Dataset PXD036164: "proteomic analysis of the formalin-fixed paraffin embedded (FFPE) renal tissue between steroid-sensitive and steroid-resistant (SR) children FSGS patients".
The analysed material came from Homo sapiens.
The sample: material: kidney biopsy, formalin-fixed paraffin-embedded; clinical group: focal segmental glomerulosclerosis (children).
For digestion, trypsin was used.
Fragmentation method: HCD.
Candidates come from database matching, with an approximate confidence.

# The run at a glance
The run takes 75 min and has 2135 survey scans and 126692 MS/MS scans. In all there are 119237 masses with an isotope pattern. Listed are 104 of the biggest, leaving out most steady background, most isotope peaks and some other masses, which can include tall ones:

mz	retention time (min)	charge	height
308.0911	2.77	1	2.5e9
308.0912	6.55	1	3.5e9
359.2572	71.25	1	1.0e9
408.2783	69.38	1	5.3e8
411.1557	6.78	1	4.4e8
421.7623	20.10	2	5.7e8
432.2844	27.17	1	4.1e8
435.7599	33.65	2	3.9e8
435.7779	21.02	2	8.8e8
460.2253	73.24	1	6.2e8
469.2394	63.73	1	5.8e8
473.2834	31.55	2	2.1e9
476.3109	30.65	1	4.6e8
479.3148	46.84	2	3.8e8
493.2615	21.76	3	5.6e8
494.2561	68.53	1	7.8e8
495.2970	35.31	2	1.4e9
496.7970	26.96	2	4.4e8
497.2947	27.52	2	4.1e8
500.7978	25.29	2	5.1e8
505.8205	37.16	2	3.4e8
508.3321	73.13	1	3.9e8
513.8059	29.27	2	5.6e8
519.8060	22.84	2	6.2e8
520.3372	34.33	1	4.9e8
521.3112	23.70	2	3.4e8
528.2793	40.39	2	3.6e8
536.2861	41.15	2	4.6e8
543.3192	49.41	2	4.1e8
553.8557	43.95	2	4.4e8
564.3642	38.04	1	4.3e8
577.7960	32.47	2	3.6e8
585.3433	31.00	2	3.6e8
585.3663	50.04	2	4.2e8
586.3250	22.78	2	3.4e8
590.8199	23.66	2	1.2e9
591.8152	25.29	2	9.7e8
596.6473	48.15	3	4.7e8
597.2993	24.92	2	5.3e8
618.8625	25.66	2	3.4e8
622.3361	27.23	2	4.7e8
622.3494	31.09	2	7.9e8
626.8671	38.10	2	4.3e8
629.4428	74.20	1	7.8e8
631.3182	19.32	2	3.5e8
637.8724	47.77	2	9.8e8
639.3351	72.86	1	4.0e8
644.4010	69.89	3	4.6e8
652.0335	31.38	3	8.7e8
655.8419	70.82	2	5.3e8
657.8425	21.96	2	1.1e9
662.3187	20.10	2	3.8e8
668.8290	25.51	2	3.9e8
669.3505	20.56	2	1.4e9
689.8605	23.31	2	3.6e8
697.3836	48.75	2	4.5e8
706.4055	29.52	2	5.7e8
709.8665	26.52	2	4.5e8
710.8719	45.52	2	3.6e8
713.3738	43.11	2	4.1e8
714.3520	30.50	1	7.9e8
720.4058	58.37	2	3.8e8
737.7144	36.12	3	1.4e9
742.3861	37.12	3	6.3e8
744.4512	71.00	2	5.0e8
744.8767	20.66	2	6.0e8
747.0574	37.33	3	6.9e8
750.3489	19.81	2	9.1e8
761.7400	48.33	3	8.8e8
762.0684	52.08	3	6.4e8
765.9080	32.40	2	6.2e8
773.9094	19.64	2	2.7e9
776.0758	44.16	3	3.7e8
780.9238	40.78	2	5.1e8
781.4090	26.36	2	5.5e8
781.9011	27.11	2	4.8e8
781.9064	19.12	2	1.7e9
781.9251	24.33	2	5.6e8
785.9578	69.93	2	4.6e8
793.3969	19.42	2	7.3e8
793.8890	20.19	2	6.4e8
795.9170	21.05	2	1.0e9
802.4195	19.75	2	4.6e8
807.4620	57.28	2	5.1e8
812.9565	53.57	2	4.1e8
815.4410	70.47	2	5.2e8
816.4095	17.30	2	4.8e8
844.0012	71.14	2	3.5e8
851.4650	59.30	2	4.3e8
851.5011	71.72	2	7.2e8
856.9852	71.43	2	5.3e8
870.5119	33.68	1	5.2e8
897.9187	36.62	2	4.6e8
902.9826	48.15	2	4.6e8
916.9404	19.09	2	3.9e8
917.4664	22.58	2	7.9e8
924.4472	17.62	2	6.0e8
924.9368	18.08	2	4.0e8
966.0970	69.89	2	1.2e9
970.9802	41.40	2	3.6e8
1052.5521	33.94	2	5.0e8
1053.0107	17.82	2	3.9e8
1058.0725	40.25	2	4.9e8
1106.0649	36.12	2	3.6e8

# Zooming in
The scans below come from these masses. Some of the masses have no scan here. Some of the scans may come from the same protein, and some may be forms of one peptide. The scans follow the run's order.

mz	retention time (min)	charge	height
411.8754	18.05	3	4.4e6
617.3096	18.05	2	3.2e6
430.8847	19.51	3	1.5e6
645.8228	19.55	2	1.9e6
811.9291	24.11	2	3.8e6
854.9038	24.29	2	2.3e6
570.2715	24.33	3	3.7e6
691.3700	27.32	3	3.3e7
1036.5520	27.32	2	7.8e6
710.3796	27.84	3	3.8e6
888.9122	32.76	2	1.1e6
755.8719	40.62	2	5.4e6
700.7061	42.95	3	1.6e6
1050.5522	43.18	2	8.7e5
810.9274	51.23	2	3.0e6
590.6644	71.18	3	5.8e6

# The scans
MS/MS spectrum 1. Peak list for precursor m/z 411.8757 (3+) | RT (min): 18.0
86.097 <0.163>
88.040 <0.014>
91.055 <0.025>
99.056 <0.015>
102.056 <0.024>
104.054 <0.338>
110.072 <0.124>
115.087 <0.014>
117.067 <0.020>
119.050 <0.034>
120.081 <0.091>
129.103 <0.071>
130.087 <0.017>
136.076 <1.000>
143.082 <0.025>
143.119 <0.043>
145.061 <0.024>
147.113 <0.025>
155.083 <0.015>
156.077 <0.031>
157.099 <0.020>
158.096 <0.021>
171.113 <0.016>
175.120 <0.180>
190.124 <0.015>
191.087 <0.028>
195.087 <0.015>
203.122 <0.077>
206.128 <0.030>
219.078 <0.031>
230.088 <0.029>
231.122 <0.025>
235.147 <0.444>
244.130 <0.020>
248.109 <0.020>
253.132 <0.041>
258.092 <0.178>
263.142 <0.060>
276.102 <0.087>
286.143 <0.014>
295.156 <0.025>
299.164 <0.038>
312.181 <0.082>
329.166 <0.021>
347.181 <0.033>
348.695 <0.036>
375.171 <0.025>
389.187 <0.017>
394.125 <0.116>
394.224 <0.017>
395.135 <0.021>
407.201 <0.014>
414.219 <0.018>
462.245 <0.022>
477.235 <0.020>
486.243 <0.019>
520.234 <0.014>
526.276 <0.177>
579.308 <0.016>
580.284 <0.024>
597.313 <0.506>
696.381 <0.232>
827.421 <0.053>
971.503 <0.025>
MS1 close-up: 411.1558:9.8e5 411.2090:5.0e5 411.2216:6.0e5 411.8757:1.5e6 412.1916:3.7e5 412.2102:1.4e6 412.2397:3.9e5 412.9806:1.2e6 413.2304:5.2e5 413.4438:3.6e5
Explained peaks: 88.040 (imm. D), 104.054 (imm. M), 110.072 (imm. H), 117.067 (int GS-CO), 129.103 (int VG-CO), 136.076 (imm. Y), 143.119 (int VA-CO), 145.061 (int GS), 157.099 (int VG), 158.096 (y1-NH3), 171.113 (int VA), 175.120 (y1), 206.128 (y3++), 235.147 (a2), 244.130 (int VGS), 258.092 (int GSM-H2O), 263.142 (b2), 276.102 (int GSM), 286.143 (int VAD), 295.156 (y2-NH3), 299.164 (y5++), 312.181 (y2), 348.695 (y6++), 375.171 (int VGSM), 389.187 (b4-H2O), 394.224 (y3-NH3), 407.201 (b4), 414.219 (y7++), 477.235 (y9-H2O++), 486.243 (y9++), 520.234 (b5-H2O), 526.276 (y4), 579.308 (y5-H2O), 580.284 (y5-NH3), 597.313 (y5), 696.381 (y6), 827.421 (y7)
Best hit: YVGSMVADVHR
Estimated probability: 99%
Could also be: n/a

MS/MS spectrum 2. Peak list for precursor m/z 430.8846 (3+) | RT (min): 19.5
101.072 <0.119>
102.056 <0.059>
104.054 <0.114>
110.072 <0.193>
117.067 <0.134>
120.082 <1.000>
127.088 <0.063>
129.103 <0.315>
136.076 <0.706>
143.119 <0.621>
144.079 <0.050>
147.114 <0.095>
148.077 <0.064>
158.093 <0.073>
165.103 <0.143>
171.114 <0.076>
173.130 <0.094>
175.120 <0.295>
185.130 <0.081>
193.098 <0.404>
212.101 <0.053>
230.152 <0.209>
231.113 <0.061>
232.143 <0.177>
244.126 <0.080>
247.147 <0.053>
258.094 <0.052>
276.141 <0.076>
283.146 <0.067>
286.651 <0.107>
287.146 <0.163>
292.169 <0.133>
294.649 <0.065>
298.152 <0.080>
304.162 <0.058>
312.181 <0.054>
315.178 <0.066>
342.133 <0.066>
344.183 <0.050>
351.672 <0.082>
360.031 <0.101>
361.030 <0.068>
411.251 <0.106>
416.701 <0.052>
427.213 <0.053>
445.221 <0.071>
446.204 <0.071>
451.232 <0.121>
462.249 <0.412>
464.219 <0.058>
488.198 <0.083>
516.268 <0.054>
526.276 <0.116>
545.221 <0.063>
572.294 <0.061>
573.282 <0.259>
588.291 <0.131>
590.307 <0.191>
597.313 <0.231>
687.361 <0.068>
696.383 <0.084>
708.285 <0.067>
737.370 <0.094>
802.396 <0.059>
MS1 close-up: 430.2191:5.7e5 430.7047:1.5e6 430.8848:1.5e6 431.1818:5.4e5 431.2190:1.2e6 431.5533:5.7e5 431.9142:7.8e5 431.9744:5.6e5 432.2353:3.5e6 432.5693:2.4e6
Against scan 1, the neutral mass is about 57.03 Da heavier. Shared peaks include scan 1's y1, y2, y4, y5 and y6. Shifted by that mass: that scan's b4 to 464.219.
Explained peaks: 104.054 (imm. M), 110.072 (imm. H), 136.076 (imm. Y), 158.093 (y1-NH3), 175.120 (y1), 193.098 (a1), 292.169 (a2), 312.181 (y2), 411.251 (y3), 446.204 (b4-H2O), 464.219 (b4), 526.276 (y4), 597.313 (y5), 696.383 (y6)
Best hit: [+57.0215]-YVGSMVADVHR
Estimated probability: 70%
Could also be: n/a

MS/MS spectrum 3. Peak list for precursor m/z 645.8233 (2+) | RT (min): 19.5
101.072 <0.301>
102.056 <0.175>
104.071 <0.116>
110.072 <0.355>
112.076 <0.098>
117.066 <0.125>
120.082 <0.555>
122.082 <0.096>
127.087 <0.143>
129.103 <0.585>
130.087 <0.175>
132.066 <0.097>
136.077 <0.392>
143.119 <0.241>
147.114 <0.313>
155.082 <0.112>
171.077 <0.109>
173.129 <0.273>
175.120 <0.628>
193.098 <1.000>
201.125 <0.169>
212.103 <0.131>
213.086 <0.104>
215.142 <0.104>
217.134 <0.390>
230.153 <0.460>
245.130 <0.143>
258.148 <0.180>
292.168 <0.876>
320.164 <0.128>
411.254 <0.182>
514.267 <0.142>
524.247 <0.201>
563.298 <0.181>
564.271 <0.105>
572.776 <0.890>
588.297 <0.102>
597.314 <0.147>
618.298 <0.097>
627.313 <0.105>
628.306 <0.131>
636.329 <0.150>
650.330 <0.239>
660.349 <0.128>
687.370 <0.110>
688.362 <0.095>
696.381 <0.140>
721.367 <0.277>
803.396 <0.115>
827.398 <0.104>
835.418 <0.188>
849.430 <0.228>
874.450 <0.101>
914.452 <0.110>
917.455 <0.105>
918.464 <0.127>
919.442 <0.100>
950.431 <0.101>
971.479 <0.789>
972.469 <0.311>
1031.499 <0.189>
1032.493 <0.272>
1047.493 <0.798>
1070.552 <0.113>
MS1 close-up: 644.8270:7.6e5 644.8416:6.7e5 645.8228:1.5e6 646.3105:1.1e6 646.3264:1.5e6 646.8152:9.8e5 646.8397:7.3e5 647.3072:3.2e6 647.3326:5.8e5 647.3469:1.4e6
Compared with scan 1, this peptide measures about 57.03 Da heavier. Recurring here: scan 1's y1, y5 and y6. Moved by the same mass: scan 1's b2 to 320.164.
Explained peaks: 110.072 (imm. H), 136.077 (imm. Y), 175.120 (y1), 193.098 (a1), 292.168 (a2), 320.164 (b2), 411.254 (y3), 597.314 (y5), 696.381 (y6), 914.452 (y8), 971.479 (y9), 1070.552 (y10)
Best hit: [+57.0215]-YVGSMVADVHR
Estimated probability: 75%
Could also be: n/a

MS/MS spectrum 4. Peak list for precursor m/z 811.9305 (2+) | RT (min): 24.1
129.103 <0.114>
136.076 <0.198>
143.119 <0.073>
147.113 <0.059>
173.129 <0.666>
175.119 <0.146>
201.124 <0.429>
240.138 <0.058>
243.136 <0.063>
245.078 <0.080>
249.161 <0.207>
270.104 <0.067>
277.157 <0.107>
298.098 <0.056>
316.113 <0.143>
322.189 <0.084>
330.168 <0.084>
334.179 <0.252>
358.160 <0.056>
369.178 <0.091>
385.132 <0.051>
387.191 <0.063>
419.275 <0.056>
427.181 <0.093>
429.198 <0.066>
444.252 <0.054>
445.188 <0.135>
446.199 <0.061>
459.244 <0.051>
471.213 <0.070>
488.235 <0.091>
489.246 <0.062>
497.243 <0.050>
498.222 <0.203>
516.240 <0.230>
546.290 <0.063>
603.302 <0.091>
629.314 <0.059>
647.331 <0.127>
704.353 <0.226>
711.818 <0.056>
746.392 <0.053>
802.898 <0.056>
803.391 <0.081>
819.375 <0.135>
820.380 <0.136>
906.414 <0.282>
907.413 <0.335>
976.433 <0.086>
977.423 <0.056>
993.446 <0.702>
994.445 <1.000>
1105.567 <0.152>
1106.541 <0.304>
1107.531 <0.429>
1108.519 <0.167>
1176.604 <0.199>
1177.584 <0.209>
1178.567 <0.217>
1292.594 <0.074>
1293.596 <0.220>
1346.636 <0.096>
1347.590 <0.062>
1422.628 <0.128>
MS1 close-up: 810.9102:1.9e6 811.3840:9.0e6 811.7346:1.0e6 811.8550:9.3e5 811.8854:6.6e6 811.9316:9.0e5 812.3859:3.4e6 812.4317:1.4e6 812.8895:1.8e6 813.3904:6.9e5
Explained peaks: 129.103 (y1-H2O), 136.076 (imm. Y), 147.113 (y1), 249.161 (a2), 277.157 (b2), 334.179 (b3), 546.290 (y5), 629.314 (y6-H2O), 647.331 (y6), 746.392 (y7), 1105.567 (y11), 1176.604 (y12)
Best hit: LYGIAGSTNVTGDQVK
Estimated probability: 90%
Could also be: n/a

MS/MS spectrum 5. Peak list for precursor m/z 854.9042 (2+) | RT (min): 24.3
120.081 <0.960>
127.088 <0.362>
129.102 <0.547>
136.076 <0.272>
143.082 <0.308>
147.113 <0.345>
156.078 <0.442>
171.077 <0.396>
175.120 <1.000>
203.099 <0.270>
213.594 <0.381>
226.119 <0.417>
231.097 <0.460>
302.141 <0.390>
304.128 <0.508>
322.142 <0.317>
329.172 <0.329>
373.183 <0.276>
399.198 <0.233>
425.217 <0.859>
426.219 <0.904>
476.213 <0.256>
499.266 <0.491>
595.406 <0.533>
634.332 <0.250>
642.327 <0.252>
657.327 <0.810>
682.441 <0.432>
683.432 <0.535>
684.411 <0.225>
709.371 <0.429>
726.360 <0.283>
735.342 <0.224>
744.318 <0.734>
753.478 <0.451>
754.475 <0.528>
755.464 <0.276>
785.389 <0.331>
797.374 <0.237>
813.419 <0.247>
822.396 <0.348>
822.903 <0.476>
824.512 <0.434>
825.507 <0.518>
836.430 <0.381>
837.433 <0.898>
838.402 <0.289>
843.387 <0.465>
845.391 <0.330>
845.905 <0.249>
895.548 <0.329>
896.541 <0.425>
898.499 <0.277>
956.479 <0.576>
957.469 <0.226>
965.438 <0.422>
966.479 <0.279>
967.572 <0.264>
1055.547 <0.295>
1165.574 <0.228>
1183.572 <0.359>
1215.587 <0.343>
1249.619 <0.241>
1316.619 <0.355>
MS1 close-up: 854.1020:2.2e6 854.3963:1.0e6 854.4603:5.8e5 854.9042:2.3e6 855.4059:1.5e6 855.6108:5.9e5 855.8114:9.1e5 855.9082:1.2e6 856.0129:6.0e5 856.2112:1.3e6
Explained peaks: 120.081 (imm. F), 156.078 (y1), 304.128 (b3-H2O), 322.142 (b3), 399.198 (y3), 476.213 (b5-H2O), 744.318 (y6), 843.387 (y7), 845.905 (p-H2O++), 956.479 (y8), 1055.547 (y9), 1215.587 (y10), 1316.619 (y11)
Best hit: SSFATC[+57.0215]VLVSEEDKH
Estimated probability: 99%
Could also be: n/a

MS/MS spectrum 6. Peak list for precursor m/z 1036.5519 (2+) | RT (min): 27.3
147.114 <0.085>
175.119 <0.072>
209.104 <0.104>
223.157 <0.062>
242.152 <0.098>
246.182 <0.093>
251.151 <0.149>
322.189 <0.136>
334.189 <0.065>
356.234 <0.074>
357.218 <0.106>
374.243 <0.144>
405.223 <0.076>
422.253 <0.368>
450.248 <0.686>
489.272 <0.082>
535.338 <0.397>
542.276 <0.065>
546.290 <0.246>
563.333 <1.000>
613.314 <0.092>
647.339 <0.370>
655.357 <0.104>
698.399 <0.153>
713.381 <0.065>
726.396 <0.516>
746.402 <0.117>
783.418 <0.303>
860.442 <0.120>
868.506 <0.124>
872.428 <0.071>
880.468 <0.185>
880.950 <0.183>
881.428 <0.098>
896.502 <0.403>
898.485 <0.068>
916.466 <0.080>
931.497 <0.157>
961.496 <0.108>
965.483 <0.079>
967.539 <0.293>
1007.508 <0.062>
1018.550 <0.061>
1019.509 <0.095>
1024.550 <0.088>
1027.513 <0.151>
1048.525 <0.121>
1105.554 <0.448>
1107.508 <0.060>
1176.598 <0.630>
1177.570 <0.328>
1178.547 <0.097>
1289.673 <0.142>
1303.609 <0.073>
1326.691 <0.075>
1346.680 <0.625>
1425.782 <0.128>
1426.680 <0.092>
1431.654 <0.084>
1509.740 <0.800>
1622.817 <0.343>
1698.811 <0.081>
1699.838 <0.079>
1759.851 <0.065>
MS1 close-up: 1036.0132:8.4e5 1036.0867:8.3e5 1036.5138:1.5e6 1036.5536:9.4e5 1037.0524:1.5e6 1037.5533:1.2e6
Relative to scan 4, the neutral mass is about 449.24 Da heavier. Shared peaks include scan 4's y1, y5, y6, y7, y11 and y12. Shifted by that mass: that scan's b2 to 726.396 (b7 here), b3 to 783.418 (b8 here).
Explained peaks: 147.114 (y1), 209.104 (int AH), 223.157 (int HL-CO), 242.152 (b3), 246.182 (y2), 251.151 (int HL), 322.189 (int IAH), 356.234 (y3-H2O), 357.218 (y3-NH3), 374.243 (y3), 422.253 (a5), 450.248 (b5), 489.272 (y4), 535.338 (a6), 546.290 (y5), 563.333 (b6), 647.339 (y6), 698.399 (a7), 713.381 (b15++), 726.396 (b7), 746.402 (y7), 783.418 (b8), 860.442 (y8), 868.506 (a9), 880.468 (y17++), 896.502 (b9), 961.496 (y9), 967.539 (b10), 1024.550 (b11), 1048.525 (y10), 1105.554 (y11), 1176.598 (y12), 1289.673 (y13), 1326.691 (b14), 1346.680 (y14), 1509.740 (y15), 1622.817 (y16)
Best hit: AGIAHLYGIAGSTNVTGDQVK
Estimated probability: 99%
Could also be: n/a

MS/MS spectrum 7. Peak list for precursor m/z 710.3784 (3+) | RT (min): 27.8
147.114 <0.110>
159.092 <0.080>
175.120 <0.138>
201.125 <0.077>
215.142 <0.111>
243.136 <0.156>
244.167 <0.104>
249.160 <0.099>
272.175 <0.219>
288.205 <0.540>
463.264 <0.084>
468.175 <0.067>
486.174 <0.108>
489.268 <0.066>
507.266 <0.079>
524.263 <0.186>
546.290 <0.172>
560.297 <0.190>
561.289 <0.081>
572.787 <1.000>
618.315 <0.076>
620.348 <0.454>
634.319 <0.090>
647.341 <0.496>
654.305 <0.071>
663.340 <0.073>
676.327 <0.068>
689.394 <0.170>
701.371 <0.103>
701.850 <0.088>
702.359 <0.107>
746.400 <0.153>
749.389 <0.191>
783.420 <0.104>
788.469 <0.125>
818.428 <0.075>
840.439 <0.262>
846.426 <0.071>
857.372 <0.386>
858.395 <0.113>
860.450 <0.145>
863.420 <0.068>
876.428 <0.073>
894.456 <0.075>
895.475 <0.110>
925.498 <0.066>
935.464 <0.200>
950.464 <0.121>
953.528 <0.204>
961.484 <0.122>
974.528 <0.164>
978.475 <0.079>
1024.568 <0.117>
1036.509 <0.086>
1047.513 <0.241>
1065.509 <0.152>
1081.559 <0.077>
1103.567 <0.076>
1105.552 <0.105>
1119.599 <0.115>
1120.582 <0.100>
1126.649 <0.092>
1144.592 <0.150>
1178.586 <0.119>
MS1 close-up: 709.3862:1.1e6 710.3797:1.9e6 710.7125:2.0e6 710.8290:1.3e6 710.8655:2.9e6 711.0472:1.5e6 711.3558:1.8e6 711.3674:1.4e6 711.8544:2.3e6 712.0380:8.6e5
Explained peaks: 147.114 (y1), 489.268 (y4), 507.266 (b5), 546.290 (y5), 620.348 (b6), 647.341 (y6), 746.400 (y7), 783.420 (b7), 840.439 (b8), 860.450 (y8), 935.464 (y18-H2O++), 953.528 (b9), 961.484 (y9), 1024.568 (b10), 1081.559 (b11), 1105.552 (y11)
Best hit: AGIAH[+57.0215]LYGIAGSTNVTGDQVK
Estimated probability: 50%
Could also be: [+57.0215]-AGIAHLYGIAGSTNVTGDQVK [20%]

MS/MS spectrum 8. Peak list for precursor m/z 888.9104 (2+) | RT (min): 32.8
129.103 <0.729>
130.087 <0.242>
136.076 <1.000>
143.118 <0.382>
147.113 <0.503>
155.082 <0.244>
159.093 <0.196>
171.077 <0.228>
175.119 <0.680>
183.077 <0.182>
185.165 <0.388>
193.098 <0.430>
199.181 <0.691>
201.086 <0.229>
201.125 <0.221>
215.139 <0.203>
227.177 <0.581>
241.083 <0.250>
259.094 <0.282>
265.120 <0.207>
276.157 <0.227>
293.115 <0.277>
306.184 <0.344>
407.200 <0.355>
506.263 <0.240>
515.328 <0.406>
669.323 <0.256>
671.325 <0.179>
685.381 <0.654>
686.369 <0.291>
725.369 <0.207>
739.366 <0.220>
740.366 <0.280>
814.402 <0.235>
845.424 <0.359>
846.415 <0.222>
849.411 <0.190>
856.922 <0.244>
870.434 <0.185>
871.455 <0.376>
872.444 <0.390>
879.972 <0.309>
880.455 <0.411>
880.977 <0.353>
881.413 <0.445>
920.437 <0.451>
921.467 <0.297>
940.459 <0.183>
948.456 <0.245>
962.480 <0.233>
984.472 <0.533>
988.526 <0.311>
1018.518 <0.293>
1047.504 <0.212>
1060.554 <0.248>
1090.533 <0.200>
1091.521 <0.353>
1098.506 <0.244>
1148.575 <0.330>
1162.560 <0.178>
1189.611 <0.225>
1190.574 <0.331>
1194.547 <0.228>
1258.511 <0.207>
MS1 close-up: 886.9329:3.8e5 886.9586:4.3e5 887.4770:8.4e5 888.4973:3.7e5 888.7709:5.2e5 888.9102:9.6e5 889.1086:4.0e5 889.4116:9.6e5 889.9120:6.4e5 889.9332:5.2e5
Explained peaks: 129.103 (y1-H2O), 130.087 (y1-NH3), 136.076 (imm. Y), 147.113 (y1), 199.181 (a2), 227.177 (b2), 276.157 (y2), 407.200 (y3), 506.263 (y4), 669.323 (y5), 740.366 (y6), 984.472 (y8), 1098.506 (y9), 1258.511 (y10)
Best hit: LLYEC[+57.0215]NPM[+15.9949]AYVMEK
Estimated probability: 99%
Could also be: n/a

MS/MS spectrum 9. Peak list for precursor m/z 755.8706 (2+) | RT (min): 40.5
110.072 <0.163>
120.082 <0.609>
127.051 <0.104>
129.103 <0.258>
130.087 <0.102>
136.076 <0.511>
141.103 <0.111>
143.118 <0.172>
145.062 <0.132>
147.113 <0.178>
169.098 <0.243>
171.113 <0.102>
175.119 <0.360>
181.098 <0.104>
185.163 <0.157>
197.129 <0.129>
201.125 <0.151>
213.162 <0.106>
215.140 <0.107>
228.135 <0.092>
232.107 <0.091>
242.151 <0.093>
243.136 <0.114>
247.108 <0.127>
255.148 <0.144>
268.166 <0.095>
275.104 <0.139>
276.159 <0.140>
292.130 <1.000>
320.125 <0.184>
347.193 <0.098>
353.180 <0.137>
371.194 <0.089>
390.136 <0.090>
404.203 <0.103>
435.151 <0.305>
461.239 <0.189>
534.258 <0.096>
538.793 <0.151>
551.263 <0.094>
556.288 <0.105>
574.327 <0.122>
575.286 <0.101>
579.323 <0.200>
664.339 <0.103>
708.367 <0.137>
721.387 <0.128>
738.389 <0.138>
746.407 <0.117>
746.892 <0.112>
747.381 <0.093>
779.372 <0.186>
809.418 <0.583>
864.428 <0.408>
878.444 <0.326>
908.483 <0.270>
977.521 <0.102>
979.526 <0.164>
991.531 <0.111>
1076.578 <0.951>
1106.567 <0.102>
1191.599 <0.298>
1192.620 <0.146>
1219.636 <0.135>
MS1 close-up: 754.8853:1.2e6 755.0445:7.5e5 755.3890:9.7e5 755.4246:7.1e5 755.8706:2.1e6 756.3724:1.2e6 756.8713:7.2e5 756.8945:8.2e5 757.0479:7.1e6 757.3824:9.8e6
Explained peaks: 120.082 (imm. F), 136.076 (imm. Y), 141.103 (int PA-CO), 143.118 (int AV-CO), 145.062 (a1), 169.098 (int PA), 171.113 (int AV), 175.119 (y1), 201.125 (int VT), 242.151 (int IQ), 268.166 (int PAV), 292.130 (a2), 320.125 (b2), 435.151 (b3), 534.258 (int EYIQ), 538.793 (y9++), 579.323 (y4), 708.367 (y5), 809.418 (y6), 908.483 (y7), 979.526 (y8), 1076.578 (y9), 1191.599 (y10)
Best hit: [+57.0215]-DFDPAVTEYIQR
Estimated probability: 65%
Could also be: D[+57.0215]FDPAVTEYIQR [5%]

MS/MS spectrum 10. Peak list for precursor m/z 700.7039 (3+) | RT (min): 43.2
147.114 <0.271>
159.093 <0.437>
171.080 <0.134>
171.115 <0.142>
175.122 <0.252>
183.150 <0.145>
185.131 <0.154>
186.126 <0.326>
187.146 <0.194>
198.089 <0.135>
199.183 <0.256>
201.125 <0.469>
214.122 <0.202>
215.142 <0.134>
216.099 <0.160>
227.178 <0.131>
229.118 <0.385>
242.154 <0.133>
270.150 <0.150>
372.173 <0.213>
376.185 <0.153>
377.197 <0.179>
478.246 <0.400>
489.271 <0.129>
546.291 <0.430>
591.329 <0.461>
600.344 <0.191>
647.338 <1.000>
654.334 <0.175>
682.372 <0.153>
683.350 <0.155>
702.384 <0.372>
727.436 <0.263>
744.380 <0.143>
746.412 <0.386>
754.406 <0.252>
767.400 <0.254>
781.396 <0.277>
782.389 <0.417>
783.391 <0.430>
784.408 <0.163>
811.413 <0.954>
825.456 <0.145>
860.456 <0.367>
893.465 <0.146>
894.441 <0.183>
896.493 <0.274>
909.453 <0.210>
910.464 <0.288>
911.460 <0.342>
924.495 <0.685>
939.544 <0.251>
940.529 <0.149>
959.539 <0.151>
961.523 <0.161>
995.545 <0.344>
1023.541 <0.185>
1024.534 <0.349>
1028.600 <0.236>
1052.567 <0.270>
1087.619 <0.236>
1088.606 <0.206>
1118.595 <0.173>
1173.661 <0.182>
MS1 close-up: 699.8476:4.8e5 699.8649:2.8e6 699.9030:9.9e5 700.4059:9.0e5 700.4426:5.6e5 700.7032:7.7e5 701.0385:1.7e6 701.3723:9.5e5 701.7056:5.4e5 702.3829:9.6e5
Relative to scan 6, the neutral mass is about 28.00 Da heavier. The peaks in common include that scan's y1, y4, y5, y6, y7 and y8. Shifted by that mass: scan 6's b3 to 270.150, b5 to 478.246, b6 to 591.329, b7 to 754.406, b8 to 811.413.
Explained peaks: 147.114 (y1), 198.089 (int AGS-H2O), 216.099 (int AGS), 242.154 (a3), 270.150 (b3), 478.246 (b5), 489.271 (y4), 546.291 (y5), 591.329 (b6), 647.338 (y6), 746.412 (y7), 754.406 (b7), 811.413 (b8), 860.456 (y8), 924.495 (b9), 995.545 (b10), 1052.567 (b11)
Best hit: [+27.9949]-AGIAHLYGIAGSTNVTGDQVK
Estimated probability: 55%
Could also be: n/a

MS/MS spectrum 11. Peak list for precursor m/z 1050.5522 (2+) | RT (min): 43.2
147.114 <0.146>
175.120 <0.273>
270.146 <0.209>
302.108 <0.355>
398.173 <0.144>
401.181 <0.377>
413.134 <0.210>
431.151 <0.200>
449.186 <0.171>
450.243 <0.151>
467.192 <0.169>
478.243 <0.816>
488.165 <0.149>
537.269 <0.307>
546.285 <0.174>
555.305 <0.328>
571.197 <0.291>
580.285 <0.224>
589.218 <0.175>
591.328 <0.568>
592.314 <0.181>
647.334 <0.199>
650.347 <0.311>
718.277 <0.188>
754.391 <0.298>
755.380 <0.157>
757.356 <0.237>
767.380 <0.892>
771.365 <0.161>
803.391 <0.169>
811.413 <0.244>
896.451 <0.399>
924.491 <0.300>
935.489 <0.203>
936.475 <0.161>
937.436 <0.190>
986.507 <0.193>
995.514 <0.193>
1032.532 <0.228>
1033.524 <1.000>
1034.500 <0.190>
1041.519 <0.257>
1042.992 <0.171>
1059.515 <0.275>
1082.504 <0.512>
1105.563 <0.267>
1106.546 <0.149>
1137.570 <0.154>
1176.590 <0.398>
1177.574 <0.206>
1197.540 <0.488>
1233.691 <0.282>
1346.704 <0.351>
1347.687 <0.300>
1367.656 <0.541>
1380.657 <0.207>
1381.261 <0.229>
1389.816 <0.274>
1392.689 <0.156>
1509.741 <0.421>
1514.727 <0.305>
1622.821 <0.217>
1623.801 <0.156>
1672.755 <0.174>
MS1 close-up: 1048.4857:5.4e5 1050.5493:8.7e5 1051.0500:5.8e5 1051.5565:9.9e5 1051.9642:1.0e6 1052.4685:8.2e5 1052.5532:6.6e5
Relative to scan 6, the neutral mass is about 28.00 Da heavier. Shared peaks include that scan's y1, y5, y6, y11, y12, y14, y15 and y16. Moved by the same mass: that scan's b3 to 270.146, b5 to 478.243, b6 to 591.328, b7 to 754.391, b8 to 811.413.
Explained peaks: 147.114 (y1), 270.146 (b3), 478.243 (b5), 546.285 (y5), 580.285 (y12-NH3++), 591.328 (b6), 647.334 (y6), 754.391 (b7), 755.380 (y15++), 811.413 (b8), 924.491 (b9), 995.514 (b10), 1041.519 (p-H2O++), 1105.563 (y11), 1176.590 (y12), 1346.704 (y14), 1509.741 (y15), 1622.821 (y16)
Best hit: [+27.9949]-AGIAHLYGIAGSTNVTGDQVK
Estimated probability: 50%
Could also be: n/a

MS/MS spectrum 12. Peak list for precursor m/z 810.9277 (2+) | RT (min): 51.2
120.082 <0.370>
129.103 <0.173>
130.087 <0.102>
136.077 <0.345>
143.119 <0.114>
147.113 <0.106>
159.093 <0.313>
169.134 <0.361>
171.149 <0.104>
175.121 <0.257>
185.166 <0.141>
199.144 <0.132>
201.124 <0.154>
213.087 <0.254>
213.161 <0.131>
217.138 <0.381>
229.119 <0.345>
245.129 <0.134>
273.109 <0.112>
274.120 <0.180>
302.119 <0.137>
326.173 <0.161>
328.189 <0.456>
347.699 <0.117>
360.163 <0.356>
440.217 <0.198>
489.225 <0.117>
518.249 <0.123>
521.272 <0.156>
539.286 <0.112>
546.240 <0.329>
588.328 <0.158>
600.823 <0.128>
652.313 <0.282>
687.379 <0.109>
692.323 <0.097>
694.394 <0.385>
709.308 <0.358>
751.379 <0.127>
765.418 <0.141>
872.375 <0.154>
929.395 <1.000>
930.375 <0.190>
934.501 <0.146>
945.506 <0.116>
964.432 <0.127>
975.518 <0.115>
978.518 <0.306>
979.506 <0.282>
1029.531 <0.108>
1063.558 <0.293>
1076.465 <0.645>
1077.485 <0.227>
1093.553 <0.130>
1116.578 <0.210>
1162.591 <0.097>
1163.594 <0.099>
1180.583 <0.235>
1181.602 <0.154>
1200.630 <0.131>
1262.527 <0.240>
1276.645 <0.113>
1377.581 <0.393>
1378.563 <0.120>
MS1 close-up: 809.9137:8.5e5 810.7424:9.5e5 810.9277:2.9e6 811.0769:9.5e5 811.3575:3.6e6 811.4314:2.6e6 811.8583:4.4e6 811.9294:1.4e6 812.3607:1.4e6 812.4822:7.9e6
Explained peaks: 129.103 (y1-H2O), 130.087 (y1-NH3), 147.113 (y1), 201.124 (a2), 229.119 (b2), 328.189 (b3), 521.272 (y4), 652.313 (y5), 751.379 (y6), 979.506 (y8), 1093.553 (y9), 1116.578 (y10-CH4SO), 1180.583 (y10), 1276.645 (y11-NH3)
Best hit: LDVLSNDLVMNM[+15.9949]LK
Estimated probability: 90%
Could also be: LDVLSNDLVM[+15.9949]NMLK [5%]
Likely interfering peptide: IMDWFGYYGGPC[+57.0215]R, charge 2, m/z 811.36; its peaks: 175.121 (y1), 360.163 (b3), 489.225 (y4), 546.240 (b4), 709.308 (y6), 872.375 (y7), 929.395 (y8), 1076.465 (b8), 1377.581 (y11)

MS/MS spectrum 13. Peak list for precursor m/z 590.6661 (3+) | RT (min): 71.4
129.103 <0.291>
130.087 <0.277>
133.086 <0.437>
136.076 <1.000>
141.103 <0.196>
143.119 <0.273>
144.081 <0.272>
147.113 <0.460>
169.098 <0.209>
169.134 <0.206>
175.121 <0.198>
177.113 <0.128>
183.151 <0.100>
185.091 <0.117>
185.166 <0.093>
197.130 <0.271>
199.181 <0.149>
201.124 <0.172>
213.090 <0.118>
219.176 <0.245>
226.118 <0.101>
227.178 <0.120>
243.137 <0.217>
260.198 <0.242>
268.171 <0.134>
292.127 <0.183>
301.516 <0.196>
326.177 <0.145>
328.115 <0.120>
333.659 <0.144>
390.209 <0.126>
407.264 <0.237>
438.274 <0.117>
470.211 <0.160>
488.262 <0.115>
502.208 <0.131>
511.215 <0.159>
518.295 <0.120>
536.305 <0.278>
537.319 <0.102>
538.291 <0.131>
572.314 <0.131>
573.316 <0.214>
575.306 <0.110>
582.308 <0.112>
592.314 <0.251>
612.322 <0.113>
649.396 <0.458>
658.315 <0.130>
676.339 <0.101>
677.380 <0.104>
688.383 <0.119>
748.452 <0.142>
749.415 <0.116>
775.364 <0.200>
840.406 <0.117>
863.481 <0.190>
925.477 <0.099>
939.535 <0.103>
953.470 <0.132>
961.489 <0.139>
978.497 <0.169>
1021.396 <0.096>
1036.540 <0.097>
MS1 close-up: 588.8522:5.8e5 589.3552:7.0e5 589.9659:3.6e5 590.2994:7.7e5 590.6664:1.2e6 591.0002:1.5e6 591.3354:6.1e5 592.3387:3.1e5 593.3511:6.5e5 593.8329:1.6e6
Explained peaks: 129.103 (y1-H2O), 130.087 (y1-NH3), 147.113 (y1), 226.118 (b2), 260.198 (y2), 328.115 (int PDD), 407.264 (y3), 438.274 (b4), 518.295 (y4-H2O), 536.305 (y4), 538.291 (y9++), 649.396 (y5), 748.452 (y6), 863.481 (y7), 961.489 (y8-NH3), 978.497 (y8)
Best hit: [+57.0215]-APVILGSPDDVLEFLK
Estimated probability: 65%
Could also be: n/a

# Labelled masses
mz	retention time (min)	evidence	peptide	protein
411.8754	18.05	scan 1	YVGSMVADVHR	FBP1 (or a close relative)
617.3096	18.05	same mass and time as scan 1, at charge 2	YVGSMVADVHR	FBP1 (or a close relative)
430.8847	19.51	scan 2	[+57.0215]-YVGSMVADVHR (uncertain)	FBP1 (or a close relative), if the peptide is right
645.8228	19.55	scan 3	[+57.0215]-YVGSMVADVHR (uncertain)	FBP1 (or a close relative), if the peptide is right
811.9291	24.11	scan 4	LYGIAGSTNVTGDQVK	FBP1
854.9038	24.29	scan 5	SSFATC[+57.0215]VLVSEEDKH	FBP1
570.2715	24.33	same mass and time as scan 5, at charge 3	SSFATC[+57.0215]VLVSEEDKH	FBP1
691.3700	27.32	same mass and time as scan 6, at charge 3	AGIAHLYGIAGSTNVTGDQVK	FBP1
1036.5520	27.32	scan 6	AGIAHLYGIAGSTNVTGDQVK	FBP1
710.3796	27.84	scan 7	AGIAH[+57.0215]LYGIAGSTNVTGDQVK (only a guess)	FBP1, if the peptide is right
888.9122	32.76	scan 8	LLYEC[+57.0215]NPM[+15.9949]AYVMEK	FBP1
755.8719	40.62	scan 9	[+57.0215]-DFDPAVTEYIQR (uncertain)	FBP1, if the peptide is right
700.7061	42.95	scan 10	[+27.9949]-AGIAHLYGIAGSTNVTGDQVK (uncertain)	FBP1, if the peptide is right
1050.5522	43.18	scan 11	[+27.9949]-AGIAHLYGIAGSTNVTGDQVK (uncertain)	FBP1, if the peptide is right
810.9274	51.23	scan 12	LDVLSNDLVMNM[+15.9949]LK (site uncertain)	FBP1
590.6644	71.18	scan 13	[+57.0215]-APVILGSPDDVLEFLK (uncertain)	FBP1, if the peptide is right

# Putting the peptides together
- Scans 1, 4, 5, 6, 8 and 12: 6 peptides of Fructose-1,6-bisphosphatase 1 (FBP1, P09467). These scans cover residues 52-72, 74-102, 245-255 and 278-291 of its 338 residues. 1 of the peptides could also come from a close relative. Scans 2, 3, 7, 9, 10, 11 and 13 may belong here too.